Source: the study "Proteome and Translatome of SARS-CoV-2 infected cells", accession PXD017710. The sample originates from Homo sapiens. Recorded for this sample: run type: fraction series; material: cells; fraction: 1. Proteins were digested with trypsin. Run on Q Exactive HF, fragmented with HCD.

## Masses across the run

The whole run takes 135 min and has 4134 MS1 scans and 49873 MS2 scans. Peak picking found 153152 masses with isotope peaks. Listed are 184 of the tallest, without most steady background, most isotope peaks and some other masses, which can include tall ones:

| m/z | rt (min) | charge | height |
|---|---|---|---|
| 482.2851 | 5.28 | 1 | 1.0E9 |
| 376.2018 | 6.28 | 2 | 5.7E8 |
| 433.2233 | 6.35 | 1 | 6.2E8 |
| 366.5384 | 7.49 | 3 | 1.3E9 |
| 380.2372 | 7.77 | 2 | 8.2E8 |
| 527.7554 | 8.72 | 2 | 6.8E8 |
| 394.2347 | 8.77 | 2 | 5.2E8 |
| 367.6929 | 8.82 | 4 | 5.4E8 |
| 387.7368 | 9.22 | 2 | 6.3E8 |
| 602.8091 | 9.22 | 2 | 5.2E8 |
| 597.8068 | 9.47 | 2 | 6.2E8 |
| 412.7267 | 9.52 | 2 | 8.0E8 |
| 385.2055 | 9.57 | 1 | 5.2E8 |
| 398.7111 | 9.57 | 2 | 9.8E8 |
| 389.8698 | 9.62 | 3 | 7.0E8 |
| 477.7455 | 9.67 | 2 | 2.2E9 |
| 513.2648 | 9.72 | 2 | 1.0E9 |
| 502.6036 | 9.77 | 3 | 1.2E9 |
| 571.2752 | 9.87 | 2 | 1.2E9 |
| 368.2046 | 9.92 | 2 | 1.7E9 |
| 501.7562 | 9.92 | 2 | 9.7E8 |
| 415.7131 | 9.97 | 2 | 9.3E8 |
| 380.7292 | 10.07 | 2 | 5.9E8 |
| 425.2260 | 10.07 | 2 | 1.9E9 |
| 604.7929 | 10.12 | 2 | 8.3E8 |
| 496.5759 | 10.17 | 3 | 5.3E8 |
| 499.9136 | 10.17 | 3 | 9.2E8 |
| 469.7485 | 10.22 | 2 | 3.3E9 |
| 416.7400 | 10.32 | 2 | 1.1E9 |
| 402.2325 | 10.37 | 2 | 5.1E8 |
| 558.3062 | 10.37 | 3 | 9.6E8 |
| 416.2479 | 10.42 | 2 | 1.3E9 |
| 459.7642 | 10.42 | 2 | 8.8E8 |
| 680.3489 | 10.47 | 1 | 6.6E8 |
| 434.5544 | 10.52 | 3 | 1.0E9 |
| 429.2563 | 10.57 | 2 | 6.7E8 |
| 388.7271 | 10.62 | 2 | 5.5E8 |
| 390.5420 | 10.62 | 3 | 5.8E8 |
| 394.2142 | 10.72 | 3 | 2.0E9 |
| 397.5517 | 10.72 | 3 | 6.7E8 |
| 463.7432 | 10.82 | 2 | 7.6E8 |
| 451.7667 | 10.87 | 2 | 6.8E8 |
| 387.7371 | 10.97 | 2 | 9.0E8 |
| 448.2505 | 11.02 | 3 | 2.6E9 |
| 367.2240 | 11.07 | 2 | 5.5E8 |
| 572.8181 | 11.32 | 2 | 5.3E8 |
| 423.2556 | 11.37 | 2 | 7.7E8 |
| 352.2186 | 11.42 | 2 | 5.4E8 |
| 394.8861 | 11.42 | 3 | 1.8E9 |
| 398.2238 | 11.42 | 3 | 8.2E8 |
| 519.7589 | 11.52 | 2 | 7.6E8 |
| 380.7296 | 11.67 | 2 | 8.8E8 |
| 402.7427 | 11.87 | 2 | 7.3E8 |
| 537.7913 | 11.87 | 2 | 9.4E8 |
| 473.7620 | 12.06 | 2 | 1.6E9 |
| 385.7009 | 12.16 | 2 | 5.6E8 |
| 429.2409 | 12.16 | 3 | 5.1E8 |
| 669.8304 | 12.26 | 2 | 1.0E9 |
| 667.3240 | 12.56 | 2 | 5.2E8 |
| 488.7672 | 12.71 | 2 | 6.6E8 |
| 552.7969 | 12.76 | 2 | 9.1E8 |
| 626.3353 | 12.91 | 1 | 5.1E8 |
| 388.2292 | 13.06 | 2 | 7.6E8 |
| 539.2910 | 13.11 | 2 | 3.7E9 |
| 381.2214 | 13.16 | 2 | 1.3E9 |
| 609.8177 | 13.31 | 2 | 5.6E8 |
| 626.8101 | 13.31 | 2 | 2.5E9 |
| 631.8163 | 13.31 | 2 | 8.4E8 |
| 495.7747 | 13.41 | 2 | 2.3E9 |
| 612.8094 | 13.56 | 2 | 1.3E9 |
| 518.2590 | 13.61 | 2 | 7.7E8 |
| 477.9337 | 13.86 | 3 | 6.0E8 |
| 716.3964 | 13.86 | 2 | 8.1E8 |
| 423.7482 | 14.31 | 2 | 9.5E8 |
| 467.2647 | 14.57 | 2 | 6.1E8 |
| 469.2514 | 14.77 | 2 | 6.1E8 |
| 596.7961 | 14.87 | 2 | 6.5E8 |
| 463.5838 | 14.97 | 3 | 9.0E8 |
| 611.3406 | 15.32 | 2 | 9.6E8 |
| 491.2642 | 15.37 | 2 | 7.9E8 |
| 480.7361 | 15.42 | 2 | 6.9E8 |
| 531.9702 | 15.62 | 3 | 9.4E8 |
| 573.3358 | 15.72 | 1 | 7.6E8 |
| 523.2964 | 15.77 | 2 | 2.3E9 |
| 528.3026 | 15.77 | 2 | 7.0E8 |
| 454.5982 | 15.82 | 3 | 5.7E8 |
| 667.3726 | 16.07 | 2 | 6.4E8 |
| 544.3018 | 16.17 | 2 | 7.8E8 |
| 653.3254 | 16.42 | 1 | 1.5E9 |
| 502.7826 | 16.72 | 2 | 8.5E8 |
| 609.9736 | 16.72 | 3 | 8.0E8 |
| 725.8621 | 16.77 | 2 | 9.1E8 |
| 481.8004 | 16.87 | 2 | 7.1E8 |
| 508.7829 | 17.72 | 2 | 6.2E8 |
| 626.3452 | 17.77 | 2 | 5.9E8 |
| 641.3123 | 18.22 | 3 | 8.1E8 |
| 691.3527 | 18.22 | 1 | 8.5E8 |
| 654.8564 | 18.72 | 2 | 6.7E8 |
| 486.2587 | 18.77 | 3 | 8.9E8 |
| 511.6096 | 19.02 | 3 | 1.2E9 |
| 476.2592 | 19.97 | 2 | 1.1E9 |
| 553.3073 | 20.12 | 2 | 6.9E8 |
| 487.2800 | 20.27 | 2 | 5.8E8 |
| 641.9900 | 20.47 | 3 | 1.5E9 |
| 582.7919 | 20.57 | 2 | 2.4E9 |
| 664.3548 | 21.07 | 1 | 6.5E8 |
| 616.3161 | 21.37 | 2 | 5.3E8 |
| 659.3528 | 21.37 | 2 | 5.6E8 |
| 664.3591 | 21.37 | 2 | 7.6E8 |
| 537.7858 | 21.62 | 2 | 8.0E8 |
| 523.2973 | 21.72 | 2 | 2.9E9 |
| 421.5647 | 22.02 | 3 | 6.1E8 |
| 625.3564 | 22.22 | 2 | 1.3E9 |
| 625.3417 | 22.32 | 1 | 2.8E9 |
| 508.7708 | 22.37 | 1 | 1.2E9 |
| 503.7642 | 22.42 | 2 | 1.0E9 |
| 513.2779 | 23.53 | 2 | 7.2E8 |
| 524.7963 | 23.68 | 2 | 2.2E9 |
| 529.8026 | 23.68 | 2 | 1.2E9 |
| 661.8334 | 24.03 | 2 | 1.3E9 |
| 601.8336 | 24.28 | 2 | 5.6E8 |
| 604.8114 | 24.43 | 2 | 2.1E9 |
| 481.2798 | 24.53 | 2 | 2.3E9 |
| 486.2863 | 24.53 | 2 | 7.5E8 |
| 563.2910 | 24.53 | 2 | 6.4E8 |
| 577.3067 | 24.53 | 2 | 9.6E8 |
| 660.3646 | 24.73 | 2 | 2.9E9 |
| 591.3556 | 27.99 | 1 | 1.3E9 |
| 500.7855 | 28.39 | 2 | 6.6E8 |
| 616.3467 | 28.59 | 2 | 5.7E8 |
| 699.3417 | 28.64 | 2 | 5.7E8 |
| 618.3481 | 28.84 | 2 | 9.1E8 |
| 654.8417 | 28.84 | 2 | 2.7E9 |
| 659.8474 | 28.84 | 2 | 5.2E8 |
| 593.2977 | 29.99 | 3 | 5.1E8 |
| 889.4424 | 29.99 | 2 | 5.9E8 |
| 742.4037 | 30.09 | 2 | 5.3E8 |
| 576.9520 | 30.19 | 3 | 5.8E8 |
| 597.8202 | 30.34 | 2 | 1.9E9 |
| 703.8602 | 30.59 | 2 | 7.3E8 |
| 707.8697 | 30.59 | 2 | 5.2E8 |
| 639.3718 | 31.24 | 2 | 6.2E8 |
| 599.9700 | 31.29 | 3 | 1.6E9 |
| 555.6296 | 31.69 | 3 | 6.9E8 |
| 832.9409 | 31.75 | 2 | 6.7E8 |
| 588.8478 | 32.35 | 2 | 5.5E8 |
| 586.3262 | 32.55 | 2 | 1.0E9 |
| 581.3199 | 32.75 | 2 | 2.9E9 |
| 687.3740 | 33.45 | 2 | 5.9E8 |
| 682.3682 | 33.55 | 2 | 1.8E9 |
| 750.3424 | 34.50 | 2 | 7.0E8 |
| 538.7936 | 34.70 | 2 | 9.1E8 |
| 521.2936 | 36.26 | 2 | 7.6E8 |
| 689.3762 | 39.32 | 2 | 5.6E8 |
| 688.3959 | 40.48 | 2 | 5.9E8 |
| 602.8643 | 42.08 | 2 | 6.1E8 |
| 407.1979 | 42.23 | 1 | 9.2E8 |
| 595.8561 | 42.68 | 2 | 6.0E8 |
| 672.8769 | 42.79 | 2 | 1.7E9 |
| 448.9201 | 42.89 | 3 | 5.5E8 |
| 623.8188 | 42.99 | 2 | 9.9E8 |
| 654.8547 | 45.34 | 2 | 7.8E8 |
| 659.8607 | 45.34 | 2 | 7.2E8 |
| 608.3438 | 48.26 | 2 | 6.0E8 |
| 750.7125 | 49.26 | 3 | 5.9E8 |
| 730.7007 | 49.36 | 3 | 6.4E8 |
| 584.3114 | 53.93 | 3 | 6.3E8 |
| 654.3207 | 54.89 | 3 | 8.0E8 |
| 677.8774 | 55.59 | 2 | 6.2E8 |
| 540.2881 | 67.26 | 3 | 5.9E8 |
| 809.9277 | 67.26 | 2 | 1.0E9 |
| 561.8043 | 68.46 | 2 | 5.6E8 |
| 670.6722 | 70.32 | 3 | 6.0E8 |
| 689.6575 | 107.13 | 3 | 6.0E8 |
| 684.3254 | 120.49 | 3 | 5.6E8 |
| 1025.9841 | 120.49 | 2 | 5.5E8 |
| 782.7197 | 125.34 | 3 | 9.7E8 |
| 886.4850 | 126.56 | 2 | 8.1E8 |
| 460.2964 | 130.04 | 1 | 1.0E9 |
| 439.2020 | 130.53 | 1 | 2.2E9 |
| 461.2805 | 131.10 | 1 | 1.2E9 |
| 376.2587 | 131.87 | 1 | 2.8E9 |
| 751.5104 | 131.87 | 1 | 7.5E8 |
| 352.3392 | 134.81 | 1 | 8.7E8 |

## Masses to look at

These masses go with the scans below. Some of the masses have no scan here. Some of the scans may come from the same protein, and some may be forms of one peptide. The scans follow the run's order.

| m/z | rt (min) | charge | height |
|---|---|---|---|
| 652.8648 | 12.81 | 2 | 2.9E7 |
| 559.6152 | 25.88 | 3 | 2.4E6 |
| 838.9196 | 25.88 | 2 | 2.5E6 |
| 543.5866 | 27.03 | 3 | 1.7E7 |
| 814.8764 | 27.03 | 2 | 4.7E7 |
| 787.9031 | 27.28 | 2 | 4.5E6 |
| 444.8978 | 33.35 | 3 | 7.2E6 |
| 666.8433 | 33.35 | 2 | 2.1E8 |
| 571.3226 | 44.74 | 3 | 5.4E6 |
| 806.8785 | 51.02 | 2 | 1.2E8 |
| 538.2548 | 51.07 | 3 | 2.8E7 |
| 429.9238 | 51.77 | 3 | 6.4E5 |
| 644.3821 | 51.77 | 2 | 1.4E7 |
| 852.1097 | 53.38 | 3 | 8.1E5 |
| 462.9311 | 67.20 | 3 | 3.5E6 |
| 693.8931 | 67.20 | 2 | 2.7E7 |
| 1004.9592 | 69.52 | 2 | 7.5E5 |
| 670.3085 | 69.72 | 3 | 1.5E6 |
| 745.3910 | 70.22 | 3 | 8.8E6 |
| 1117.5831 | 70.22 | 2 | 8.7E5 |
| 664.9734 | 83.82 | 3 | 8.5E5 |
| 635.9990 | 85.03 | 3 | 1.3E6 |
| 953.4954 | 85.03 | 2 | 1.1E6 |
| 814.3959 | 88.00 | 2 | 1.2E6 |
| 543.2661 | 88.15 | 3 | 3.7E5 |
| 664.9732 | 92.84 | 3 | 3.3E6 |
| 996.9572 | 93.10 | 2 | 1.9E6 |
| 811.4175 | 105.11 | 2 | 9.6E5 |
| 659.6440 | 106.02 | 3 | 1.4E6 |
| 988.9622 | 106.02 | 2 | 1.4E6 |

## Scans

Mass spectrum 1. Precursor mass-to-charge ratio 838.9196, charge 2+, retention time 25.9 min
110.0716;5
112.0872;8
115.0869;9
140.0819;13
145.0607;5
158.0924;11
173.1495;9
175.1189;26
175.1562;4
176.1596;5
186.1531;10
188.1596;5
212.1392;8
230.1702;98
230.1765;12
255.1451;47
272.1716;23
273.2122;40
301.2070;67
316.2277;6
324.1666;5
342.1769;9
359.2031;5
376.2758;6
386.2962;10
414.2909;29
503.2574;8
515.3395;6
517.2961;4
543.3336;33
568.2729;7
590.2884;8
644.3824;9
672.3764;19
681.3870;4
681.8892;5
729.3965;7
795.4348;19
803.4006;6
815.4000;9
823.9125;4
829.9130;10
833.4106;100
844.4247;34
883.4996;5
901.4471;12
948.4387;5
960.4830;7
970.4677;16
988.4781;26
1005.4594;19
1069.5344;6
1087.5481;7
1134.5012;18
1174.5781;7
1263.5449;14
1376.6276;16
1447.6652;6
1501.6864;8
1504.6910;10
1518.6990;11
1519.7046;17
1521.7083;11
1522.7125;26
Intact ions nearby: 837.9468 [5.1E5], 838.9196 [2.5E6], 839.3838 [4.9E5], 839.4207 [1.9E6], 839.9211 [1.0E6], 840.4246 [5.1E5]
ID: [TMT6plex]-ALEEGDGSVSGSSPR (very high)
Source protein: Formin-binding protein 4 (FNBP4, Q8N3X1)
Matched peaks:
immonium R-NH3: 112.09
int GS: 145.06
y1-NH3: 158.09
y1: 175.12
intact tag: 230.17
y2-NH3: 255.15
y2: 272.17
a1: 273.21
b1: 301.21
y3-NH3: 342.18
y3: 359.20
a2: 386.30
b2: 414.29
y5: 503.26
a3: 515.34
b3: 543.33
y6: 590.29
a4: 644.38
b4: 672.38
b5: 729.40
y9-H2O: 815.40
precursor-H2O(2+): 829.91
y9: 833.41
b6: 844.42
b7: 901.45
y10: 948.44
a8: 960.48
b8-H2O: 970.47
b8: 988.48
y11: 1005.46
b9-H2O: 1069.53
b9: 1087.55
y12: 1134.50
b10: 1174.58
y13: 1263.54
y14: 1376.63

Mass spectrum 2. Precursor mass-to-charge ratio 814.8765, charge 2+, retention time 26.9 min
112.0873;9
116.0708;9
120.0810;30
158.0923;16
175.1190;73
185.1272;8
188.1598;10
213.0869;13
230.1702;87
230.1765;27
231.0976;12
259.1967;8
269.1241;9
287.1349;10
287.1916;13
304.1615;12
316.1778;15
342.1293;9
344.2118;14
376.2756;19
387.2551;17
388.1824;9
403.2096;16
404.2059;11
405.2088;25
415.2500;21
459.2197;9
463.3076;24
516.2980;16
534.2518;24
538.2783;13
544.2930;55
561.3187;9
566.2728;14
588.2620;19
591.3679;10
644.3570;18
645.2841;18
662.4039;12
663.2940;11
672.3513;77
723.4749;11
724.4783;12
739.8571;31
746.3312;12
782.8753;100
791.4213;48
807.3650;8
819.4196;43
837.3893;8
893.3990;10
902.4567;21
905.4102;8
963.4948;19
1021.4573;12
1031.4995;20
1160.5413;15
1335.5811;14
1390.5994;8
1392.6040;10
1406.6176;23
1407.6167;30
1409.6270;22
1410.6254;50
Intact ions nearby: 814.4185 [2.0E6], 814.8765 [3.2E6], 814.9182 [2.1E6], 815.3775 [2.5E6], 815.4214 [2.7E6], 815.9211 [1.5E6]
ID: [TMT6plex]-GGAEQFM[Oxidation]EETER (very high)
Source protein: T-complex protein 1 subunit eta (CCT7, Q99832)
Matched peaks:
immonium R-NH3: 112.09
immonium F: 120.08
y1-NH3: 158.09
y1: 175.12
intact tag: 230.17
a1: 259.20
y2-NH3: 287.13
b1: 287.19
y2: 304.16
b2: 344.21
a3: 387.26
y3-NH3: 388.18
y3: 405.21
b3: 415.25
a4: 516.30
y4: 534.25
b4: 544.29
a5: 644.36
y5-H2O: 645.28
y5: 663.29
b5: 672.35
y6-CH4SO: 746.33
precursor-CH4SO(2+): 782.88
a6: 791.42
b6: 819.42
y7-CH4SO: 893.40
b7-CH4SO: 902.46
y8-CH4SO: 1021.46
b8-CH4SO: 1031.50
b9-CH4SO: 1160.54

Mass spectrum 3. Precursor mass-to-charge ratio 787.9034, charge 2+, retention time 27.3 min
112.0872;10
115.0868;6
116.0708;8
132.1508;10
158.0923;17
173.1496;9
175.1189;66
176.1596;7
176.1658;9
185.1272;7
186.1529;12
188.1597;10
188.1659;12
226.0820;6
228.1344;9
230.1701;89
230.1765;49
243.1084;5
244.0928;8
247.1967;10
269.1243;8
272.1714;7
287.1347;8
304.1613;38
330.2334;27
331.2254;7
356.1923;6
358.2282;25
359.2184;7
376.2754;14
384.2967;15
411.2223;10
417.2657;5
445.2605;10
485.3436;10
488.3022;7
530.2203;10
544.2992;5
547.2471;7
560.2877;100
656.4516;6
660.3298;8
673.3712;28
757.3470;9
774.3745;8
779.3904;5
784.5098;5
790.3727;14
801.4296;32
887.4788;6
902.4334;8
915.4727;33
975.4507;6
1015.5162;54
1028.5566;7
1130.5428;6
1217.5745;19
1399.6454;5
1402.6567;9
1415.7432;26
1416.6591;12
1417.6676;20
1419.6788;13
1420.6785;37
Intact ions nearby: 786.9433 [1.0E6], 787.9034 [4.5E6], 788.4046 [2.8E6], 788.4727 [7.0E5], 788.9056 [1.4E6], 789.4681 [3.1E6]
ID: [TMT6plex]-QSDIQNLNEER (very high)
Source protein: GATOR2 complex protein MIOS (MIOS, Q9NXC5)
Matched peaks:
immonium R-NH3: 112.09
y1-NH3: 158.09
y1: 175.12
int NE-H2O: 226.08
int NL: 228.13
intact tag: 230.17
int QN: 243.11
int NE: 244.09
y2-NH3: 287.13
y2: 304.16
a1: 330.23
int IQN: 356.19
b1: 358.23
a2: 417.27
b2: 445.26
y4-NH3: 530.22
y4: 547.25
b3: 560.29
y5: 660.33
b4: 673.37
y6-NH3: 757.35
y6: 774.37
precursor-NH3(2+): 779.39
b5: 801.43
a6: 887.48
y7: 902.43
b6: 915.47
y8: 1015.52
b7: 1028.56
y9: 1130.54
y10: 1217.57

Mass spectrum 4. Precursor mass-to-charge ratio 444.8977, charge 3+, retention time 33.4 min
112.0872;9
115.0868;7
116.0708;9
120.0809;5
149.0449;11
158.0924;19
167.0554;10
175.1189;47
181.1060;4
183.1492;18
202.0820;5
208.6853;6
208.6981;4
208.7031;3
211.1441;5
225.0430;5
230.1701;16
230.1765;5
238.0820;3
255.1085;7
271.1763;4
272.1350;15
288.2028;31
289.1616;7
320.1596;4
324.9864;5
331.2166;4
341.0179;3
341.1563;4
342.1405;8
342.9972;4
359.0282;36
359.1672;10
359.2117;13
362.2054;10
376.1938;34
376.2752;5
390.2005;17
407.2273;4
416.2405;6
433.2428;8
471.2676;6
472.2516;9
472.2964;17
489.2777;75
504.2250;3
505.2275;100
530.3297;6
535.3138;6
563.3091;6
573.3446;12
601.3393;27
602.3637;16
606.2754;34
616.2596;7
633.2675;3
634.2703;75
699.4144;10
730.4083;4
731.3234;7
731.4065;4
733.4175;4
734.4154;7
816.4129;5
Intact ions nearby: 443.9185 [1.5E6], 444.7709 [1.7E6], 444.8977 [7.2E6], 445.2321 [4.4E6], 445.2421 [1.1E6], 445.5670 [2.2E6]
ID: [TMT6plex]-C[Carbamidomethyl]DEPILSNR (very high)
Source protein: Phosphatidylethanolamine-binding protein 1 (PEBP1, P30086)
Matched peaks:
immonium R-NH3: 112.09
y1-NH3: 158.09
y1: 175.12
int PI-CO: 183.15
int SN: 202.08
int PI: 211.14
intact tag: 230.17
y2-NH3: 272.14
y2: 289.16
y3-NH3: 359.17
a1: 362.21
y3: 376.19
b1: 390.20
y4-H2O: 471.27
y4: 489.28
b2: 505.23
y5: 602.36
a3: 606.28
b3-H2O: 616.26
b3: 634.27
y6: 699.41
b4: 731.32

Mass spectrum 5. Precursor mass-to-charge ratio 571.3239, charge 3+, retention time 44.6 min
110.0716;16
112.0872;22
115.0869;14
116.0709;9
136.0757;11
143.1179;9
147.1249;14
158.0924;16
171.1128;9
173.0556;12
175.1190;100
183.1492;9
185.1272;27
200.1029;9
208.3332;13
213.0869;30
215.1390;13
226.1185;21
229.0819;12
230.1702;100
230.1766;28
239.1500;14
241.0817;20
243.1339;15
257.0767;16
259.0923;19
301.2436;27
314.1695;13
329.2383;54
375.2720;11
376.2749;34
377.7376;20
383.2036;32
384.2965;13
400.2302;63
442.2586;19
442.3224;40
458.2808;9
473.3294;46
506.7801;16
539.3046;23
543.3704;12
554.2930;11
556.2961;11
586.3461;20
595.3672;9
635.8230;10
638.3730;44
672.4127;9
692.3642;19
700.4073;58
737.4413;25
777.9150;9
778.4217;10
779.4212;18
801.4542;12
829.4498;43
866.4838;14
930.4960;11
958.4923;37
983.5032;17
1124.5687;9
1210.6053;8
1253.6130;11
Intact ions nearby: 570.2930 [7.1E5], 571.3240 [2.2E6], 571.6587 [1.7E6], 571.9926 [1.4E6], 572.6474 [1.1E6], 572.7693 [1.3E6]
ID: [TMT6plex]-VIEEEEVVRPQR (very high)
Source protein: NFX1-type zinc finger-containing protein 1 (ZNFX1, Q9P2E3)
Matched peaks:
immonium R-NH3: 112.09
y1-NH3: 158.09
y1: 175.12
int IE-CO: 215.14
int PQ: 226.12
intact tag: 230.17
int EE-H2O: 241.08
int IE: 243.13
int EE: 259.09
a1: 301.24
b1: 329.24
y6(2+): 377.74
y3-NH3: 383.20
y3: 400.23
y7(2+): 442.26
b2: 442.32
y8(2+): 506.78
y4-NH3: 539.30
a3: 543.37
y10(2+): 635.82
y5-NH3: 638.37
a4: 672.41
y11(2+): 692.36
b4: 700.41
y6-NH3: 737.44
a5: 801.45
b5: 829.45
y7-NH3: 866.48
a6: 930.50
b6: 958.49
y9-NH3: 1124.57
y10-NH3: 1253.61

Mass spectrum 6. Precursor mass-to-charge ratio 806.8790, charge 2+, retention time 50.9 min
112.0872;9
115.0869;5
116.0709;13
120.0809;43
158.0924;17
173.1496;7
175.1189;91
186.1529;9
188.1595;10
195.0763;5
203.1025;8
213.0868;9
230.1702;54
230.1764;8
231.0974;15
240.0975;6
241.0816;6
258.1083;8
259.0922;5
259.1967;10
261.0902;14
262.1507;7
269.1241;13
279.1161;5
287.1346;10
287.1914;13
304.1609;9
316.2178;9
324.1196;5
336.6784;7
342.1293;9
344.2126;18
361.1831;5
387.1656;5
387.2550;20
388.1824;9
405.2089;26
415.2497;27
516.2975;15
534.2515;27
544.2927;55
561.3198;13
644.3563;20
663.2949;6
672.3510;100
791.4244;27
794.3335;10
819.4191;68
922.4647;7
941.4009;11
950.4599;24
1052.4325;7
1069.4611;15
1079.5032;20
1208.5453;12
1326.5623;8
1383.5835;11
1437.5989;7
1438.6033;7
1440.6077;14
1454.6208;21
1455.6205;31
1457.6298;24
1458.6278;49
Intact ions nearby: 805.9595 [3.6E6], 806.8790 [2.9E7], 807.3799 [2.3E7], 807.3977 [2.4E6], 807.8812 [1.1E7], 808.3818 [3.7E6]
Relative to scan 2, this peptide measures about 15.99 Da lighter. Shared peaks include that scan's b4, b5, b6, y1, y2, y3, y4 and y5.
ID: [TMT6plex]-GGAEQFMEETER (very high)
Source protein: T-complex protein 1 subunit eta (CCT7, Q99832)
Matched peaks:
immonium R-NH3: 112.09
immonium F: 120.08
y1-NH3: 158.09
y1: 175.12
int ET-CO: 203.10
int ET-H2O: 213.09
intact tag: 230.17
int ET: 231.10
int EQ-H2O: 240.10
int EE-H2O: 241.08
int EQ: 258.11
int EE: 259.09
a1: 259.20
int ME: 261.09
int FM: 279.12
y2-NH3: 287.13
b1: 287.19
y2: 304.16
a2: 316.22
b2: 344.21
a3: 387.26
y3-NH3: 388.18
y3: 405.21
b3: 415.25
a4: 516.30
y4: 534.25
b4: 544.29
a5: 644.36
y5: 663.29
b5: 672.35
a6: 791.42
y6: 794.33
b6: 819.42
a7: 922.46
y7: 941.40
b7: 950.46
y8-NH3: 1052.43
y8: 1069.46
b8: 1079.50
b9: 1208.55
y11: 1326.56

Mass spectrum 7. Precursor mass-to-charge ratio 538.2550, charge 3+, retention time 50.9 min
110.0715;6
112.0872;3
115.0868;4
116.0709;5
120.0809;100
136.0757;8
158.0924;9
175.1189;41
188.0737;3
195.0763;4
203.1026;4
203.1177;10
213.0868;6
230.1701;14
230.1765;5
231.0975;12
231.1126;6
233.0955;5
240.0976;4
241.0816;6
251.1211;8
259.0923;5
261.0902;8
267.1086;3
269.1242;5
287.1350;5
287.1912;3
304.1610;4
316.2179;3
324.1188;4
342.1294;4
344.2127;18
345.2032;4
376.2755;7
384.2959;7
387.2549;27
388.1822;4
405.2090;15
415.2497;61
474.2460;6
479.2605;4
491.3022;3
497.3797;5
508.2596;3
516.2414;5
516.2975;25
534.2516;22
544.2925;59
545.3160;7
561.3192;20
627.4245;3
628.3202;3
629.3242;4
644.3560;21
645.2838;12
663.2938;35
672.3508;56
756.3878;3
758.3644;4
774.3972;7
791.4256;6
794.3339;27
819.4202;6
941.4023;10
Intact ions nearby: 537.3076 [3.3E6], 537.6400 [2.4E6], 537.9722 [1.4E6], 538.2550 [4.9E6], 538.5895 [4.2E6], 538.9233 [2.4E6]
Same neutral mass as scan 6, in a different charge state and at about the same time. Recurring here: that scan's b6, y1, y2, y3, y4, y5, y6 and y7.
ID: [TMT6plex]-GGAEQFMEETER (very high)
Source protein: T-complex protein 1 subunit eta (CCT7, Q99832)
Matched peaks:
immonium R-NH3: 112.09
immonium F: 120.08
y1-NH3: 158.09
y1: 175.12
int ET-CO: 203.10
int ET-H2O: 213.09
intact tag: 230.17
int ET: 231.10
int ME-CO: 233.10
int EE-H2O: 241.08
int EE: 259.09
int ME: 261.09
y2-NH3: 287.14
b1: 287.19
y2: 304.16
a2: 316.22
b2: 344.21
a3: 387.25
y3-NH3: 388.18
y3: 405.21
b3: 415.25
y4-H2O: 516.24
a4: 516.30
y4: 534.25
b4: 544.29
a5: 644.36
y5-H2O: 645.28
y5: 663.29
b5: 672.35
a6: 791.43
y6: 794.33
b6: 819.42
y7: 941.40

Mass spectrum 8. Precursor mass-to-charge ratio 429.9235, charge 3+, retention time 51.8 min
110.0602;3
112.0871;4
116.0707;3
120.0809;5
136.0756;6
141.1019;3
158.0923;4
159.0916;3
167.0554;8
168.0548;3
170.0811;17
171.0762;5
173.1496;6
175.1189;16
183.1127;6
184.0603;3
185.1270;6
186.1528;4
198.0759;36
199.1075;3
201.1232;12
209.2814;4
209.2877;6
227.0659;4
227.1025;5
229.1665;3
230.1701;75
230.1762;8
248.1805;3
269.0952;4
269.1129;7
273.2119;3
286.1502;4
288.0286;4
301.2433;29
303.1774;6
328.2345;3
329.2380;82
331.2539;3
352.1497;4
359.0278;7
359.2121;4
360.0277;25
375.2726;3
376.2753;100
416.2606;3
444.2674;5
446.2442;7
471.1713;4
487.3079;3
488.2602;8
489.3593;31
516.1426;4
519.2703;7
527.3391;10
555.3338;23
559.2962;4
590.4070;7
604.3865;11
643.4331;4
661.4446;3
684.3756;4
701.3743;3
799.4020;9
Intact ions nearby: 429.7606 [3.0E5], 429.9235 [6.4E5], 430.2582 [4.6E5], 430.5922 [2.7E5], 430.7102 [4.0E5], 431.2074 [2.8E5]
ID: [TMT6plex]-VPEEDLK[TMT6plex] (very high)
Source protein: T-complex protein 1 subunit eta (CCT7, Q99832)
Matched peaks:
int PE-CO: 199.11
int PE: 227.10
intact tag: 230.17
a1: 301.24
b1: 329.24
y1: 376.28
int PEED: 471.17
y2: 489.36
a3: 527.34
b3: 555.33
y3: 604.39
b4: 684.38
b5: 799.40

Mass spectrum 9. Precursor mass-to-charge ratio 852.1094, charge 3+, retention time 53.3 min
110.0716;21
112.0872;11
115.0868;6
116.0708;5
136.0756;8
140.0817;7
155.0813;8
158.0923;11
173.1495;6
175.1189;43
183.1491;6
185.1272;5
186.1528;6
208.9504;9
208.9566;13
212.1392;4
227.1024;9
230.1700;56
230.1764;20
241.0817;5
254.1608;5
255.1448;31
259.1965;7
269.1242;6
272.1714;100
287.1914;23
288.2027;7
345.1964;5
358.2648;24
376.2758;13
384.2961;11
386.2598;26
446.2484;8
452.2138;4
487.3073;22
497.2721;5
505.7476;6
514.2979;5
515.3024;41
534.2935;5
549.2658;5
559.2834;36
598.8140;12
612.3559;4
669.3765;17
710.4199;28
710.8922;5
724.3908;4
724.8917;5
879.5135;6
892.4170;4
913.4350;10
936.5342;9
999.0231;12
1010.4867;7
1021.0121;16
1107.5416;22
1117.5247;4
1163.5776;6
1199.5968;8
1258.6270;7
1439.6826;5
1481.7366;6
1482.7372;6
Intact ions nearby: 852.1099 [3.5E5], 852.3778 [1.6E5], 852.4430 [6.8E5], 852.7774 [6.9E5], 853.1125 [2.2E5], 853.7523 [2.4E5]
ID: [TMT6plex]-GVEPGPLGPEERPPPAADASEPR (very high)
Source protein: Histone-lysine N-methyltransferase 2D (KMT2D, O14686)
Matched peaks:
immonium R-NH3: 112.09
int PG: 155.08
y1-NH3: 158.09
y1: 175.12
int EP: 227.10
intact tag: 230.17
y2-H2O: 254.16
y2-NH3: 255.14
a1: 259.20
y2: 272.17
b1: 287.19
a2: 358.26
b2: 386.26
int PPAAD: 452.21
a3: 487.31
y10(2+): 505.75
b3: 515.30
int PPPAAD: 549.27
y5: 559.28
b4: 612.36
b5: 669.38
b12(2+): 724.39
b12(2+) isotope: 724.89
b7: 879.51
y9: 913.44
b8: 936.53
y10: 1010.49
y11: 1107.54

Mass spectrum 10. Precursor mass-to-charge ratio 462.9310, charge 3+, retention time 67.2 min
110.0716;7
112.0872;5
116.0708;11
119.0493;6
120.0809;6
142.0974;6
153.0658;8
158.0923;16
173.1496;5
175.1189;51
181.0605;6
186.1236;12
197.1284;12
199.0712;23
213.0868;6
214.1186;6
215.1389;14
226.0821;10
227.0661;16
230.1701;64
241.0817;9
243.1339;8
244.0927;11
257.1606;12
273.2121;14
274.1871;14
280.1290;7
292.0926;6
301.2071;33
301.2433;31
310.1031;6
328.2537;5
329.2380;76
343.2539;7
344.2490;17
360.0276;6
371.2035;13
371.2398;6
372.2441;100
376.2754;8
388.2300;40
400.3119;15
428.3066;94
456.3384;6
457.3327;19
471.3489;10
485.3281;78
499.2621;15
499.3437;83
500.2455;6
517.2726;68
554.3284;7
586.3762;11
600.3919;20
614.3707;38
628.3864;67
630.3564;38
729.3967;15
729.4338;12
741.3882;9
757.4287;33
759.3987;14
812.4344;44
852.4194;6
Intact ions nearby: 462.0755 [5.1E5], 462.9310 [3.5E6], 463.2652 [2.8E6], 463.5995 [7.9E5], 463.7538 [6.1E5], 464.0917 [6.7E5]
ID: [TMT6plex]-VVAEELENVR (very high)
Source protein: F-box only protein 22 (FBXO22, Q8NEZ5)
Matched peaks:
immonium R-NH3: 112.09
y1-NH3: 158.09
y1: 175.12
int NV-CO: 186.12
int NV: 214.12
int EL-CO: 215.14
int EN-H2O: 226.08
intact tag: 230.17
int EL: 243.13
int EN: 244.09
y2-NH3: 257.16
y2: 274.19
a1: 301.24
b1: 329.24
y3-NH3: 371.20
y3: 388.23
a2: 400.31
b2: 428.31
a3: 471.35
y4-H2O: 499.26
b3: 499.34
y4-NH3: 500.25
y4: 517.27
a4: 600.39
b4: 628.39
y5: 630.36
a5: 729.43
y6-H2O: 741.39
b5: 757.43
y6: 759.40

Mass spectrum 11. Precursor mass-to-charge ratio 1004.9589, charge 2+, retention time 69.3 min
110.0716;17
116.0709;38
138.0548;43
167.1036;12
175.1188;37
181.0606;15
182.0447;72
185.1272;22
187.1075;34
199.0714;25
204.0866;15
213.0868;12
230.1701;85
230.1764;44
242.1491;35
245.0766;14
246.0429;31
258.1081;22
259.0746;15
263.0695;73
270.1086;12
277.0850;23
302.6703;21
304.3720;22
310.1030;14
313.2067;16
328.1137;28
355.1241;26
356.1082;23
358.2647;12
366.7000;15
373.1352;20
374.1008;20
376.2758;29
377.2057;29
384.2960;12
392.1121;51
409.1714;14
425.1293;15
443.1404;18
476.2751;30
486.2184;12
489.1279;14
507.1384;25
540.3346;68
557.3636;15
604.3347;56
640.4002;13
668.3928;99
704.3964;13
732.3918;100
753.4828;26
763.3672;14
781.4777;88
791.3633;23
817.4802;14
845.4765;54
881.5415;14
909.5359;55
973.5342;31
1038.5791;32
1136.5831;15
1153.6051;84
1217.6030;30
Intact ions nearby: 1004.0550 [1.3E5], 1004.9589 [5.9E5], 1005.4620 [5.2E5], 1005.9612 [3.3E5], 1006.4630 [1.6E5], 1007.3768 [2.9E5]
ID: [TMT6plex]-M[Oxidation]VQQLQEDVDM[Oxidation]EDAP (very high)
Source protein: Probable ribosome biogenesis protein RLP24 (RSL24D1, Q9UHA3)
Matched peaks:
y1: 116.07
y2: 187.11
intact tag: 230.17
int QED-H2O: 355.12
int QED: 373.14
int DM[Oxidation]E-H2O: 374.10
b1: 377.21
int DM[Oxidation]E: 392.11
b2: 476.28
int LQED: 486.22
int DM[Oxidation]ED: 507.14
b3-CH4SO: 540.33
b3: 604.33
b4-CH4SO: 668.39
a4: 704.40
b4: 732.39
b5-CH4SO: 781.48
a5: 817.48
b5: 845.48
b6-CH4SO: 909.54
b6: 973.53
b7-CH4SO: 1038.58
b8-CH4SO: 1153.61
b8: 1217.60

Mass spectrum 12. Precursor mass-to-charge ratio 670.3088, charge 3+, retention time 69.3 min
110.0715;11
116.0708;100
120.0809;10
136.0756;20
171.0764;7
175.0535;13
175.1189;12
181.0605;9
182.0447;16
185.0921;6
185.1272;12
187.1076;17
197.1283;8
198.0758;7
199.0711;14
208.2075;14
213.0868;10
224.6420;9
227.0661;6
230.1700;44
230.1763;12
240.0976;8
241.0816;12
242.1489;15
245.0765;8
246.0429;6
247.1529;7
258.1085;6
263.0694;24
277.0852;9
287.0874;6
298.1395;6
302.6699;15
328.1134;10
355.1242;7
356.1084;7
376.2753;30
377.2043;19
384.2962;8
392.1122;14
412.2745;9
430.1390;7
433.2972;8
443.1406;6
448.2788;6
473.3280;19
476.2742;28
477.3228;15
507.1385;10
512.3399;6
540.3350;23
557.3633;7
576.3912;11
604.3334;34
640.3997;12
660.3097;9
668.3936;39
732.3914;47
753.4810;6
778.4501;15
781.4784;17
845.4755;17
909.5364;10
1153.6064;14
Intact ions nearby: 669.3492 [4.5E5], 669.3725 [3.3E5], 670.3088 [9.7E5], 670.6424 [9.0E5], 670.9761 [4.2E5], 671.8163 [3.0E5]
Same neutral mass as scan 11, at another charge and at about the same time. The peaks in common include that scan's b1, b2, b3, b4, b5, y1 and y2.
ID: [TMT6plex]-M[Oxidation]VQQLQEDVDM[Oxidation]EDAP (very high)
Source protein: Probable ribosome biogenesis protein RLP24 (RSL24D1, Q9UHA3)
Matched peaks:
y1: 116.07
y2: 187.11
intact tag: 230.17
b1: 377.20
int DM[Oxidation]E: 392.11
b2-CH4SO: 412.27
a2: 448.28
b2: 476.27
int DM[Oxidation]ED: 507.14
b3-CH4SO: 540.34
b3: 604.33
b4-CH4SO: 668.39
b4: 732.39
b5-CH4SO: 781.48
b5: 845.48
b6-CH4SO: 909.54
b8-CH4SO: 1153.61

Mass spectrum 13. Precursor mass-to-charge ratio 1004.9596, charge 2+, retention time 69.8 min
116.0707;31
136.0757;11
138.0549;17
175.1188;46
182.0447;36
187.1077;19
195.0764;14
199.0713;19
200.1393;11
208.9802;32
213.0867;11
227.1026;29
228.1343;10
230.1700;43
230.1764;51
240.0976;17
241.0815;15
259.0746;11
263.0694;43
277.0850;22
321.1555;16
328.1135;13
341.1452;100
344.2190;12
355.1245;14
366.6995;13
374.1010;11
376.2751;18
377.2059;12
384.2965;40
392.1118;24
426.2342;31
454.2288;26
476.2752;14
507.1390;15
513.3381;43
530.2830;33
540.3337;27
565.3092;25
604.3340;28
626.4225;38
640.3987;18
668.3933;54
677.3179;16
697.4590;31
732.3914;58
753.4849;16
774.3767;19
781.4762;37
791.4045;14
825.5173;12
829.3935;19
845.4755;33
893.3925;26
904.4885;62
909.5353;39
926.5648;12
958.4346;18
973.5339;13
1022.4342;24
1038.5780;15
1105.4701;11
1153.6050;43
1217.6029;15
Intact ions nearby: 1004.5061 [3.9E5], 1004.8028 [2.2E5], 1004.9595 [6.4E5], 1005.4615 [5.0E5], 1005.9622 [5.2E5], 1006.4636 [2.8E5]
Same neutral mass as scan 12, at another charge and at about the same time. Shared peaks include that scan's b1, b2, b3, b4, b5, y1 and y2.
ID: [TMT6plex]-M[Oxidation]VQQLQEDVDM[Oxidation]EDAP (high)
Source protein: Probable ribosome biogenesis protein RLP24 (RSL24D1, Q9UHA3)
Matched peaks:
y1: 116.07
y2: 187.11
intact tag: 230.17
b1: 377.21
b2: 476.28
b3-CH4SO: 540.33
b3: 604.33
b4-CH4SO: 668.39
b4: 732.39
b5-CH4SO: 781.48
b5: 845.48
b6-CH4SO: 909.54
b6: 973.53
b7-CH4SO: 1038.58
b8-CH4SO: 1153.61
b8: 1217.60

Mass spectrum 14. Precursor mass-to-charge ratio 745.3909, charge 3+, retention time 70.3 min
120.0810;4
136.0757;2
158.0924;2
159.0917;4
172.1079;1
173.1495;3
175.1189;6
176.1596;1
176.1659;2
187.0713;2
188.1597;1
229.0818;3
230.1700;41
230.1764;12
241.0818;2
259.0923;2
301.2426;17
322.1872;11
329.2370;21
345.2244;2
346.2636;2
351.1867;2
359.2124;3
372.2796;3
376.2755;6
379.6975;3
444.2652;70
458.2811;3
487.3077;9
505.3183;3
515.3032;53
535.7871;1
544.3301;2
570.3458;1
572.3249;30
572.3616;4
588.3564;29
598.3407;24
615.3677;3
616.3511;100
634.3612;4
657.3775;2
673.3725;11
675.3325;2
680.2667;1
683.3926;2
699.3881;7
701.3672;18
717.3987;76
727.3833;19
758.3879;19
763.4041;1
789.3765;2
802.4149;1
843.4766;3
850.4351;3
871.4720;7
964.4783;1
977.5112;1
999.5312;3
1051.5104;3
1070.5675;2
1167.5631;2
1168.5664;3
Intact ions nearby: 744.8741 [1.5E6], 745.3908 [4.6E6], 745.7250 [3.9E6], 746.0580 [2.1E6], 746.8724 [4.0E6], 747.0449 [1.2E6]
ID: [TMT6plex]-EVNEGIQALSNSEEEK[TMT6plex] (very high)
Source protein: Formin-binding protein 4 (FNBP4, Q8N3X1)
Matched peaks:
intact tag: 230.17
b1: 359.21
y1: 376.28
b2: 458.28
y2-H2O: 487.31
y2: 505.32
a3: 544.33
b3: 572.32
y3-H2O: 616.35
y3: 634.36
a4: 673.37
b4: 701.37
b5: 758.39
y4: 763.40
a6: 843.48
y5: 850.44
b6: 871.47
y6: 964.48
b7: 999.53
y7: 1051.51
b8: 1070.57

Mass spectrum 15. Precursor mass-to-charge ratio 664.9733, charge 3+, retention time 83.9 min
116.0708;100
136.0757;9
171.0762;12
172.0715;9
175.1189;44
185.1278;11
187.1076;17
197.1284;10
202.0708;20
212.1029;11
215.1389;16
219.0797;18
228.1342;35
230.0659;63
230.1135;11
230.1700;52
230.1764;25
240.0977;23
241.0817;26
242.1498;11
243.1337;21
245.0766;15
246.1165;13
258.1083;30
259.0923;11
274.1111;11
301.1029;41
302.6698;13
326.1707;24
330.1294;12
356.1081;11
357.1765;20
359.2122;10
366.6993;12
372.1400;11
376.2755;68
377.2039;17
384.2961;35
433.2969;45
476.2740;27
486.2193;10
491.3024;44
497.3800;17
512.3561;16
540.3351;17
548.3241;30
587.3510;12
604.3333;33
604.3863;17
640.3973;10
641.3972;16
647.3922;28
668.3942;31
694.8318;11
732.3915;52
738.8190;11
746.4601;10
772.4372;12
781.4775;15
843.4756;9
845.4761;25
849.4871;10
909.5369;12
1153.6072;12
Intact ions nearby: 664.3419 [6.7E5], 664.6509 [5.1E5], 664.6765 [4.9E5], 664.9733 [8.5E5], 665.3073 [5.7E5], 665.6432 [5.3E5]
Against scan 11, the neutral mass is about 16.01 Da lighter. Shared peaks include scan 11's b1, b2, b3, b4, b5, y1 and y2.
ID: [TMT6plex]-M[Oxidation]VQQLQEDVDMEDAP (very high)
Source protein: Probable ribosome biogenesis protein RLP24 (RSL24D1, Q9UHA3)
Matched peaks:
y1: 116.07
y2: 187.11
intact tag: 230.17
b1: 377.20
b2: 476.27
b3-CH4SO: 540.34
b3: 604.33
b4-CH4SO: 668.39
b4: 732.39
b5-CH4SO: 781.48
b5: 845.48
b6-CH4SO: 909.54
b8-CH4SO: 1153.61

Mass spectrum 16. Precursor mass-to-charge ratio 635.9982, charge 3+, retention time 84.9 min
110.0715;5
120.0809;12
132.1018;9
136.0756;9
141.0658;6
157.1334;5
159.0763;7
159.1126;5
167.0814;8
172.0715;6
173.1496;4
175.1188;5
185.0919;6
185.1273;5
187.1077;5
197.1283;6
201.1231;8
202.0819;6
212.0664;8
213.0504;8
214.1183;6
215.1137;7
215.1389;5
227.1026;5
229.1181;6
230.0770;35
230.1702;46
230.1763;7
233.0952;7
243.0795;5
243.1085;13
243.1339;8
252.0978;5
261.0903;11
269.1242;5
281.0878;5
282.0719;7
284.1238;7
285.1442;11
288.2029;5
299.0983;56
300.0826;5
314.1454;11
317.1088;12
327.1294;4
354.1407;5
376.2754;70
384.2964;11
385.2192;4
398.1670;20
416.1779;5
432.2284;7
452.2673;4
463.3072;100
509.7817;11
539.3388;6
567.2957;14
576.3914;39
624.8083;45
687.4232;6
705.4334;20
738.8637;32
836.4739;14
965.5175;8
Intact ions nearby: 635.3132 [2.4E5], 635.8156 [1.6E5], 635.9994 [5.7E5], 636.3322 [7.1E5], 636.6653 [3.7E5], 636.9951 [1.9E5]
ID: NDSVVAGGGAIEMELSK[TMT6plex] (very high)
Source protein: T-complex protein 1 subunit eta (CCT7, Q99832)
Matched peaks:
int AI-CO: 157.13
int SV-CO: 159.11
int GGG: 172.07
int AI: 185.13
int SV: 187.11
int LS: 201.12
a2: 202.08
b2-H2O: 212.07
b2-NH3: 213.05
int IE-CO: 215.14
b2: 230.08
intact tag: 230.17
int EM-CO: 233.10
int EM-H2O: 243.08
int AGGG: 243.11
int IE: 243.13
int EM: 261.09
b3-H2O: 299.10
b3-NH3: 300.08
b3: 317.11
y1: 376.28
b4-H2O: 398.17
b4: 416.18
y2: 463.31
y3: 576.39
y4-H2O: 687.42
y4: 705.43
y5: 836.47
y6: 965.52

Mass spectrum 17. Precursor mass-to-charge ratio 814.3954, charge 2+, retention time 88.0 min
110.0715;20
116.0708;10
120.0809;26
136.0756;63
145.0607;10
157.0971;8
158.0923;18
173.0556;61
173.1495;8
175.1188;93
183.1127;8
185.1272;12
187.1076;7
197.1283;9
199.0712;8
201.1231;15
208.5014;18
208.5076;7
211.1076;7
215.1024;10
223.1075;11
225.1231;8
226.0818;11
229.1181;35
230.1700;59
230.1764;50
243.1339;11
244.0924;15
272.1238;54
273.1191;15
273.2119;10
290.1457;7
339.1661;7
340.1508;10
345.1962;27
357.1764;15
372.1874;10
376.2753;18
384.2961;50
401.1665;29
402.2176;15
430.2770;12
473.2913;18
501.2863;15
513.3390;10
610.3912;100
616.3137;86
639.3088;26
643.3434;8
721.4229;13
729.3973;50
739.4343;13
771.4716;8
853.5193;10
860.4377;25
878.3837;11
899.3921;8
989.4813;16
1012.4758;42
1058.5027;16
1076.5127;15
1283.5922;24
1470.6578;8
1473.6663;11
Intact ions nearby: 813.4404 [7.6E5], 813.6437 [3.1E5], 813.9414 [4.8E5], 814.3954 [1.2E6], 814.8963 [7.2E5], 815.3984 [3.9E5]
ID: [TMT6plex]-DGVDLMESYVDR (very high)
Source protein: GATOR2 complex protein MIOS (MIOS, Q9NXC5)
Matched peaks:
immonium Y: 136.08
int GV: 157.10
y1-NH3: 158.09
y1: 175.12
int VD-CO: 187.11
int DL-CO: 201.12
int VD: 215.10
int DL: 229.12
intact tag: 230.17
int GVD: 272.12
y2-NH3: 273.12
y2: 290.15
b1: 345.20
y3-NH3: 372.19
b2: 402.22
a3: 473.29
b3: 501.29
b4: 616.31
y5: 639.31
b5: 729.40
b6: 860.44
y7: 899.39
b7: 989.48
y8: 1012.48
b8-H2O: 1058.50
b8: 1076.51
y11: 1283.59

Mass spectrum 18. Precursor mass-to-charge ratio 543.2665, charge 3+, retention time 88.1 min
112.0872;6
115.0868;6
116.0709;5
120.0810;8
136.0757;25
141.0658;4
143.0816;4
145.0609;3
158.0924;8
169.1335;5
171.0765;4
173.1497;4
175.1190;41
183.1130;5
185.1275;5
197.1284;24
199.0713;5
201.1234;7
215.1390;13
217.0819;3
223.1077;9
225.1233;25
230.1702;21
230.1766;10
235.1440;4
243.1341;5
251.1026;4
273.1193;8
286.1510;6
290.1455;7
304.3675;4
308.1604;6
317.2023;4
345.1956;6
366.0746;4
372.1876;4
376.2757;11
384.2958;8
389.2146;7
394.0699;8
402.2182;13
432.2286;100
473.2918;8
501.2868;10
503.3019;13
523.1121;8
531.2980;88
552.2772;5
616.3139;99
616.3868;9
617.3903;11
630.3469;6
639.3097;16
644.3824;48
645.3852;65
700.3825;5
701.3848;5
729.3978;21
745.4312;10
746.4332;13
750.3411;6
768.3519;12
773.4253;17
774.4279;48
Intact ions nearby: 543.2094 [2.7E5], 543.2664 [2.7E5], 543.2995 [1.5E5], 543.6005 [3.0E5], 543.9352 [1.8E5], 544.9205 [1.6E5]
Same neutral mass as scan 17, at another charge and at about the same time. The peaks in common include that scan's b1, b2, b3, b4, b5, y1, y2 and y5.
ID: [TMT6plex]-DGVDLMESYVDR (very high)
Source protein: GATOR2 complex protein MIOS (MIOS, Q9NXC5)
Matched peaks:
immonium R-NH3: 112.09
immonium Y: 136.08
y1-NH3: 158.09
y1: 175.12
intact tag: 230.17
y2-NH3: 273.12
y2: 290.15
a1: 317.20
b1: 345.20
y3-NH3: 372.19
y3: 389.21
b2: 402.22
a3: 473.29
b3: 501.29
y4: 552.28
b4: 616.31
y5: 639.31
b5: 729.40
y6-H2O: 750.34
y6: 768.35

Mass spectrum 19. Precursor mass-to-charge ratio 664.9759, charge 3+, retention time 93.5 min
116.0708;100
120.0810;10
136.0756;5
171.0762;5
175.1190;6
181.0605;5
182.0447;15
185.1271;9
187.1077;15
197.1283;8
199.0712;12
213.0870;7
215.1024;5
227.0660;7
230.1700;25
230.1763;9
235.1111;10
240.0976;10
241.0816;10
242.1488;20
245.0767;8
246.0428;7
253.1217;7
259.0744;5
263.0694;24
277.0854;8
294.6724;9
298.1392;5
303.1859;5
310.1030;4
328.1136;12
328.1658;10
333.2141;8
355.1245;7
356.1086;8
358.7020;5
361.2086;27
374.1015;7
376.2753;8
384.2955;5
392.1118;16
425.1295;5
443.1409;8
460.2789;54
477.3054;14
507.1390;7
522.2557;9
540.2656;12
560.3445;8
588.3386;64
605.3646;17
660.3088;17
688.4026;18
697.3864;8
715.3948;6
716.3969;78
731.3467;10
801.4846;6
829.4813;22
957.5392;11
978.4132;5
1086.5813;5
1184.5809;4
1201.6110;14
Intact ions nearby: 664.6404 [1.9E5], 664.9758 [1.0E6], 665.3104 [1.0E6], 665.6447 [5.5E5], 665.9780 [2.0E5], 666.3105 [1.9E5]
Against scan 11, this peptide measures about 16.00 Da lighter. Shared peaks include that scan's y1 and y2. Moved by the same mass: scan 11's b1 to 361.21, b2 to 460.28, b3 to 588.34, b4 to 716.40, b5 to 829.48.
ID: [TMT6plex]-MVQQLQEDVDM[Oxidation]EDAP (very high)
Source protein: Probable ribosome biogenesis protein RLP24 (RSL24D1, Q9UHA3)
Matched peaks:
y1: 116.07
y2: 187.11
int DV: 215.10
int ED-H2O: 227.07
intact tag: 230.17
int QL: 242.15
int ED: 245.08
int M[Oxidation]E-H2O: 259.07
int DM[Oxidation]: 263.07
int M[Oxidation]E: 277.09
a1: 333.21
b1: 361.21
int DM[Oxidation]E-H2O: 374.10
int DM[Oxidation]E: 392.11
b2: 460.28
int DM[Oxidation]ED: 507.14
a3: 560.34
b3: 588.34
a4: 688.40
b4: 716.40
a5: 801.48
b5: 829.48
b6: 957.54
b7: 1086.58
b8-NH3: 1184.58
b8: 1201.61

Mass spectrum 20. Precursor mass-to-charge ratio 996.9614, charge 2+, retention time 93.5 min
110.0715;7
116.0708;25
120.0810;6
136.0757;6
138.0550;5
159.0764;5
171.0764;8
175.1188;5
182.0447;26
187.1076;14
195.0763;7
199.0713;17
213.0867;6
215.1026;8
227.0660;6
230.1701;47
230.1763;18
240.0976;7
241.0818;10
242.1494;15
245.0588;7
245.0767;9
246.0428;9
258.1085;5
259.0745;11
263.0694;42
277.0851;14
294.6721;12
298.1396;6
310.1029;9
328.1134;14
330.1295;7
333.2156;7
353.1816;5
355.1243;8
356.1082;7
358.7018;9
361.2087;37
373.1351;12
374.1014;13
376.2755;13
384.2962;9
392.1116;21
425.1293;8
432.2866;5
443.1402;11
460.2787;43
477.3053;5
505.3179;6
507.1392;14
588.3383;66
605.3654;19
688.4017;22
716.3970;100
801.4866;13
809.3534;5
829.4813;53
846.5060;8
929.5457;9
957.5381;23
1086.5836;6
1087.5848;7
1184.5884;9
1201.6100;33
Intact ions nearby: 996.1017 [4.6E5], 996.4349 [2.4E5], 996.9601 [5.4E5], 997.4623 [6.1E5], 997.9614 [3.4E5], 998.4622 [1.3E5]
The same neutral mass as scan 19, at another charge and at about the same time. The peaks in common include that scan's b3, b4, b5, b6, b7, b8, y1 and y2.
ID: [TMT6plex]-MVQQLQEDVDM[Oxidation]EDAP (very high)
Source protein: Probable ribosome biogenesis protein RLP24 (RSL24D1, Q9UHA3)
Matched peaks:
y1: 116.07
y2: 187.11
int DV: 215.10
int ED-H2O: 227.07
intact tag: 230.17
int QE-H2O: 240.10
int QL: 242.15
int ED: 245.08
int QE: 258.11
int M[Oxidation]E-H2O: 259.07
int DM[Oxidation]: 263.07
int M[Oxidation]E: 277.09
int DVD: 330.13
a1: 333.22
int QED-H2O: 355.12
b1: 361.21
int QED: 373.14
int DM[Oxidation]E-H2O: 374.10
int DM[Oxidation]E: 392.11
a2: 432.29
b2: 460.28
int DM[Oxidation]ED: 507.14
b3: 588.34
a4: 688.40
b4: 716.40
a5: 801.49
b5: 829.48
a6: 929.55
b6: 957.54
b7: 1086.58
b7 isotope: 1087.58
b8-NH3: 1184.59
b8: 1201.61

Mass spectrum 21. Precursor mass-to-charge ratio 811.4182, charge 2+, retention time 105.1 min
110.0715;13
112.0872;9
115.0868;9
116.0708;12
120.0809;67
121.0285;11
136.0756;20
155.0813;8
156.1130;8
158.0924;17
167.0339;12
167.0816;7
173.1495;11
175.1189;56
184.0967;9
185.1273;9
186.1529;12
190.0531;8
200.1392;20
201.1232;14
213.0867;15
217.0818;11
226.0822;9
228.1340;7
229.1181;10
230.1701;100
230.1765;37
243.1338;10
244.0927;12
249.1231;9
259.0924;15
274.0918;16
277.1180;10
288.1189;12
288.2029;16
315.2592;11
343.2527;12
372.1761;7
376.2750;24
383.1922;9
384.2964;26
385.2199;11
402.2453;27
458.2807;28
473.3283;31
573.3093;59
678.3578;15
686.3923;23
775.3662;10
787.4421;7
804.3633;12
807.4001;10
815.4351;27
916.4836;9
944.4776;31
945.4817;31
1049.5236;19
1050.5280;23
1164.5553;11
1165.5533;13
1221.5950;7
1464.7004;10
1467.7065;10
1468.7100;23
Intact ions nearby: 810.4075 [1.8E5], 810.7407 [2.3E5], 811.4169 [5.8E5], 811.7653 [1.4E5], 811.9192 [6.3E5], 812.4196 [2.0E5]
ID: [TMT6plex]-LDDIEEFENIR (very high)
Source protein: Anaphase-promoting complex subunit CDC26 (CDC26, Q8NHZ8)
Matched peaks:
immonium R-NH3: 112.09
immonium F: 120.08
y1-NH3: 158.09
y1: 175.12
intact tag: 230.17
y2: 288.20
a1: 315.26
b1: 343.25
int IEE: 372.18
y3-NH3: 385.22
y3: 402.25
b2: 458.28
b3: 573.31
y5: 678.36
b4: 686.39
a5: 787.44
y6: 807.40
b5: 815.44
a6: 916.48
b6: 944.48
b6 isotope: 945.48
y8: 1049.52
y8 isotope: 1050.53
y9: 1164.56
y9 isotope: 1165.55

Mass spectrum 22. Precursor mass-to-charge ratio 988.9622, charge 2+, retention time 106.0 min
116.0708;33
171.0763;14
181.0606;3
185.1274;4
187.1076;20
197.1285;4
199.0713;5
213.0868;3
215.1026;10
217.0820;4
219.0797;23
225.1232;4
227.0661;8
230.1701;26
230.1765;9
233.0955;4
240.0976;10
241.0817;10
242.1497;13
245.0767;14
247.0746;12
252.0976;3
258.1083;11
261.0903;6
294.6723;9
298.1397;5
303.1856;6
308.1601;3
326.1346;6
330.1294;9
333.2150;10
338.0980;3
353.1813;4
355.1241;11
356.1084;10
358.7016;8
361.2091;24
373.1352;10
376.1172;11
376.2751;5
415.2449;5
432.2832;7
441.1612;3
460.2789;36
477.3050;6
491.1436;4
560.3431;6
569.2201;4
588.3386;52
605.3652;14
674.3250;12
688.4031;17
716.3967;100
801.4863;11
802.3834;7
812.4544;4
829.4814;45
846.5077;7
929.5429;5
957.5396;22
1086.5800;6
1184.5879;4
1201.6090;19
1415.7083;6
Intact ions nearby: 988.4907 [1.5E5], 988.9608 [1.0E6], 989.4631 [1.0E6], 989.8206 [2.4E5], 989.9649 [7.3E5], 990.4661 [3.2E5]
Relative to scan 15, the neutral mass is about 15.99 Da lighter. The peaks in common include scan 15's y1 and y2. Moved by the same mass: that scan's b1 to 361.21, b2 to 460.28, b3 to 588.34, b4 to 716.40, b5 to 829.48.
ID: [TMT6plex]-MVQQLQEDVDMEDAP (very high)
Source protein: Probable ribosome biogenesis protein RLP24 (RSL24D1, Q9UHA3)
Matched peaks:
y1: 116.07
y2: 187.11
int DV: 215.10
int ED-CO: 217.08
int DM-CO: 219.08
int ED-H2O: 227.07
intact tag: 230.17
int ME-CO: 233.10
int QE-H2O: 240.10
int QL: 242.15
int ED: 245.08
int DM: 247.07
int QE: 258.11
int ME: 261.09
int DVD: 330.13
a1: 333.22
int QED-H2O: 355.12
b1: 361.21
int QED: 373.14
int DME: 376.12
a2: 432.28
b2: 460.28
int DMED: 491.14
a3: 560.34
b3: 588.34
a4: 688.40
b4: 716.40
a5: 801.49
b5-NH3: 812.45
b5: 829.48
a6: 929.54
b6: 957.54
b7: 1086.58
b8-NH3: 1184.59
b8: 1201.61
b10: 1415.71

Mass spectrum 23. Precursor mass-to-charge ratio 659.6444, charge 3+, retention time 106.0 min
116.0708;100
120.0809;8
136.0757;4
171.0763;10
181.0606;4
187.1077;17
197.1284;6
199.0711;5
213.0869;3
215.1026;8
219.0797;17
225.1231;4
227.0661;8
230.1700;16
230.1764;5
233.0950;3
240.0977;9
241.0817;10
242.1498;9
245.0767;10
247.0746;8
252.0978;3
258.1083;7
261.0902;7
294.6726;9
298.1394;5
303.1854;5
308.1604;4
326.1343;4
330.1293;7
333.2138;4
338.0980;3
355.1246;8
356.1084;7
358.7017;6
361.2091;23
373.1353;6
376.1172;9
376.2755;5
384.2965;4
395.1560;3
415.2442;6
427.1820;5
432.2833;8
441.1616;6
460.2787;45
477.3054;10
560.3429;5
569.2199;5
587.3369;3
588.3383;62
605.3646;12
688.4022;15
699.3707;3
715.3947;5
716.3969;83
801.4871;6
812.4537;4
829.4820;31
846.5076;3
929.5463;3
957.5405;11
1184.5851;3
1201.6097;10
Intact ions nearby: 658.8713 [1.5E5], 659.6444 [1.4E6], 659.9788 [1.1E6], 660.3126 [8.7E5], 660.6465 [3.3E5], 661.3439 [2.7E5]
Same neutral mass as scan 22, in a different charge state and at about the same time. Shared peaks include scan 22's b2, b3, b4, b5, b6, b8, y1 and y2.
ID: [TMT6plex]-MVQQLQEDVDMEDAP (very high)
Source protein: Probable ribosome biogenesis protein RLP24 (RSL24D1, Q9UHA3)
Matched peaks:
y1: 116.07
y2: 187.11
int DV: 215.10
int DM-CO: 219.08
int ED-H2O: 227.07
intact tag: 230.17
int ME-CO: 233.10
int QE-H2O: 240.10
int QL: 242.15
int ED: 245.08
int DM: 247.07
int QE: 258.11
int ME: 261.09
int DVD: 330.13
a1: 333.21
int QED-H2O: 355.12
b1: 361.21
int QED: 373.14
int DME: 376.12
a2: 432.28
b2: 460.28
a3: 560.34
b3: 588.34
a4: 688.40
b4-NH3: 699.37
b4: 716.40
a5: 801.49
b5-NH3: 812.45
b5: 829.48
a6: 929.55
b6: 957.54
b8-NH3: 1184.59
b8: 1201.61

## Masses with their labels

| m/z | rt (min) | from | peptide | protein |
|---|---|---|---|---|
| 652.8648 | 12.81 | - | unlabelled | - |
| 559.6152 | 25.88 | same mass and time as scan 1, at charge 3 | [TMT6plex]-ALEEGDGSVSGSSPR | FNBP4 |
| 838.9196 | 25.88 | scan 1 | [TMT6plex]-ALEEGDGSVSGSSPR | FNBP4 |
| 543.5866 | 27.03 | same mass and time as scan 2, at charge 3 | [TMT6plex]-GGAEQFM[Oxidation]EETER | CCT7 |
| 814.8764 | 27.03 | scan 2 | [TMT6plex]-GGAEQFM[Oxidation]EETER | CCT7 |
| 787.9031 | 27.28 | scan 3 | [TMT6plex]-QSDIQNLNEER | MIOS |
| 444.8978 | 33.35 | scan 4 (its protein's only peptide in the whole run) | [TMT6plex]-C[Carbamidomethyl]DEPILSNR | PEBP1 (rests on one peptide) |
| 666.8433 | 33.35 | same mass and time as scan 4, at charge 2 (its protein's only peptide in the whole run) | [TMT6plex]-C[Carbamidomethyl]DEPILSNR | PEBP1 (rests on one peptide) |
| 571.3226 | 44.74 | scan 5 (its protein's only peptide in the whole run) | [TMT6plex]-VIEEEEVVRPQR | ZNFX1 (rests on one peptide) |
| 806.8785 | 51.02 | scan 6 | [TMT6plex]-GGAEQFMEETER | CCT7 |
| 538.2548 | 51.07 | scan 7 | [TMT6plex]-GGAEQFMEETER | CCT7 |
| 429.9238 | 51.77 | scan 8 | [TMT6plex]-VPEEDLK[TMT6plex] | CCT7 |
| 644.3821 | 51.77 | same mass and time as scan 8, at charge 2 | [TMT6plex]-VPEEDLK[TMT6plex] | CCT7 |
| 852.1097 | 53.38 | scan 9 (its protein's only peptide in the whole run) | [TMT6plex]-GVEPGPLGPEERPPPAADASEPR | KMT2D (rests on one peptide) |
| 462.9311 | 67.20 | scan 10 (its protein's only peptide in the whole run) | [TMT6plex]-VVAEELENVR | FBXO22 (rests on one peptide) |
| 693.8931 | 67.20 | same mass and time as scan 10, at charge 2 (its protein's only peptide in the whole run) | [TMT6plex]-VVAEELENVR | FBXO22 (rests on one peptide) |
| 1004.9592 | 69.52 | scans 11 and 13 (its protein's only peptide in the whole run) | [TMT6plex]-M[Oxidation]VQQLQEDVDM[Oxidation]EDAP | RSL24D1 (rests on one peptide) |
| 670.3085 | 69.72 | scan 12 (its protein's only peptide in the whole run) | [TMT6plex]-M[Oxidation]VQQLQEDVDM[Oxidation]EDAP | RSL24D1 (rests on one peptide) |
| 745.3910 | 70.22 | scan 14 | [TMT6plex]-EVNEGIQALSNSEEEK[TMT6plex] | FNBP4 |
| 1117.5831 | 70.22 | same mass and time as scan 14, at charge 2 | [TMT6plex]-EVNEGIQALSNSEEEK[TMT6plex] | FNBP4 |
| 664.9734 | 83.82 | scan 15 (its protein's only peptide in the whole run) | [TMT6plex]-M[Oxidation]VQQLQEDVDMEDAP | RSL24D1 (rests on one peptide) |
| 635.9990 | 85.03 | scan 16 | NDSVVAGGGAIEMELSK[TMT6plex] | CCT7 |
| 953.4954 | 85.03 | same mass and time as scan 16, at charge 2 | NDSVVAGGGAIEMELSK[TMT6plex] | CCT7 |
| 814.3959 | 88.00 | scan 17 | [TMT6plex]-DGVDLMESYVDR | MIOS |
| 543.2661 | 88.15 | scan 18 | [TMT6plex]-DGVDLMESYVDR | MIOS |
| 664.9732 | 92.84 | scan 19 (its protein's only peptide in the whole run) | [TMT6plex]-MVQQLQEDVDM[Oxidation]EDAP | RSL24D1 (rests on one peptide) |
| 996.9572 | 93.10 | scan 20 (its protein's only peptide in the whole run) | [TMT6plex]-MVQQLQEDVDM[Oxidation]EDAP | RSL24D1 (rests on one peptide) |
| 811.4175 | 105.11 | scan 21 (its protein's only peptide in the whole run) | [TMT6plex]-LDDIEEFENIR | CDC26 (rests on one peptide) |
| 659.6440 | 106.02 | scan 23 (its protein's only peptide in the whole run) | [TMT6plex]-MVQQLQEDVDMEDAP | RSL24D1 (rests on one peptide) |
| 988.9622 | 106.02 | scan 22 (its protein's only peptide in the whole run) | [TMT6plex]-MVQQLQEDVDMEDAP | RSL24D1 (rests on one peptide) |

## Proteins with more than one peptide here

- Scans 1 and 14: 2 peptides of Formin-binding protein 4 (FNBP4, Q8N3X1). These scans cover residues 303-318 and 420-434 of its 1017 residues.
- Scans 2, 6, 7, 8 and 16: 3 peptides of T-complex protein 1 subunit eta (CCT7, Q99832). These scans cover residues 314-320, 376-387 and 402-418 of its 543 residues.
- Scans 3, 17 and 18: 2 peptides of GATOR2 complex protein MIOS (MIOS, Q9NXC5). These scans cover residues 480-490 and 657-668 of its 875 residues.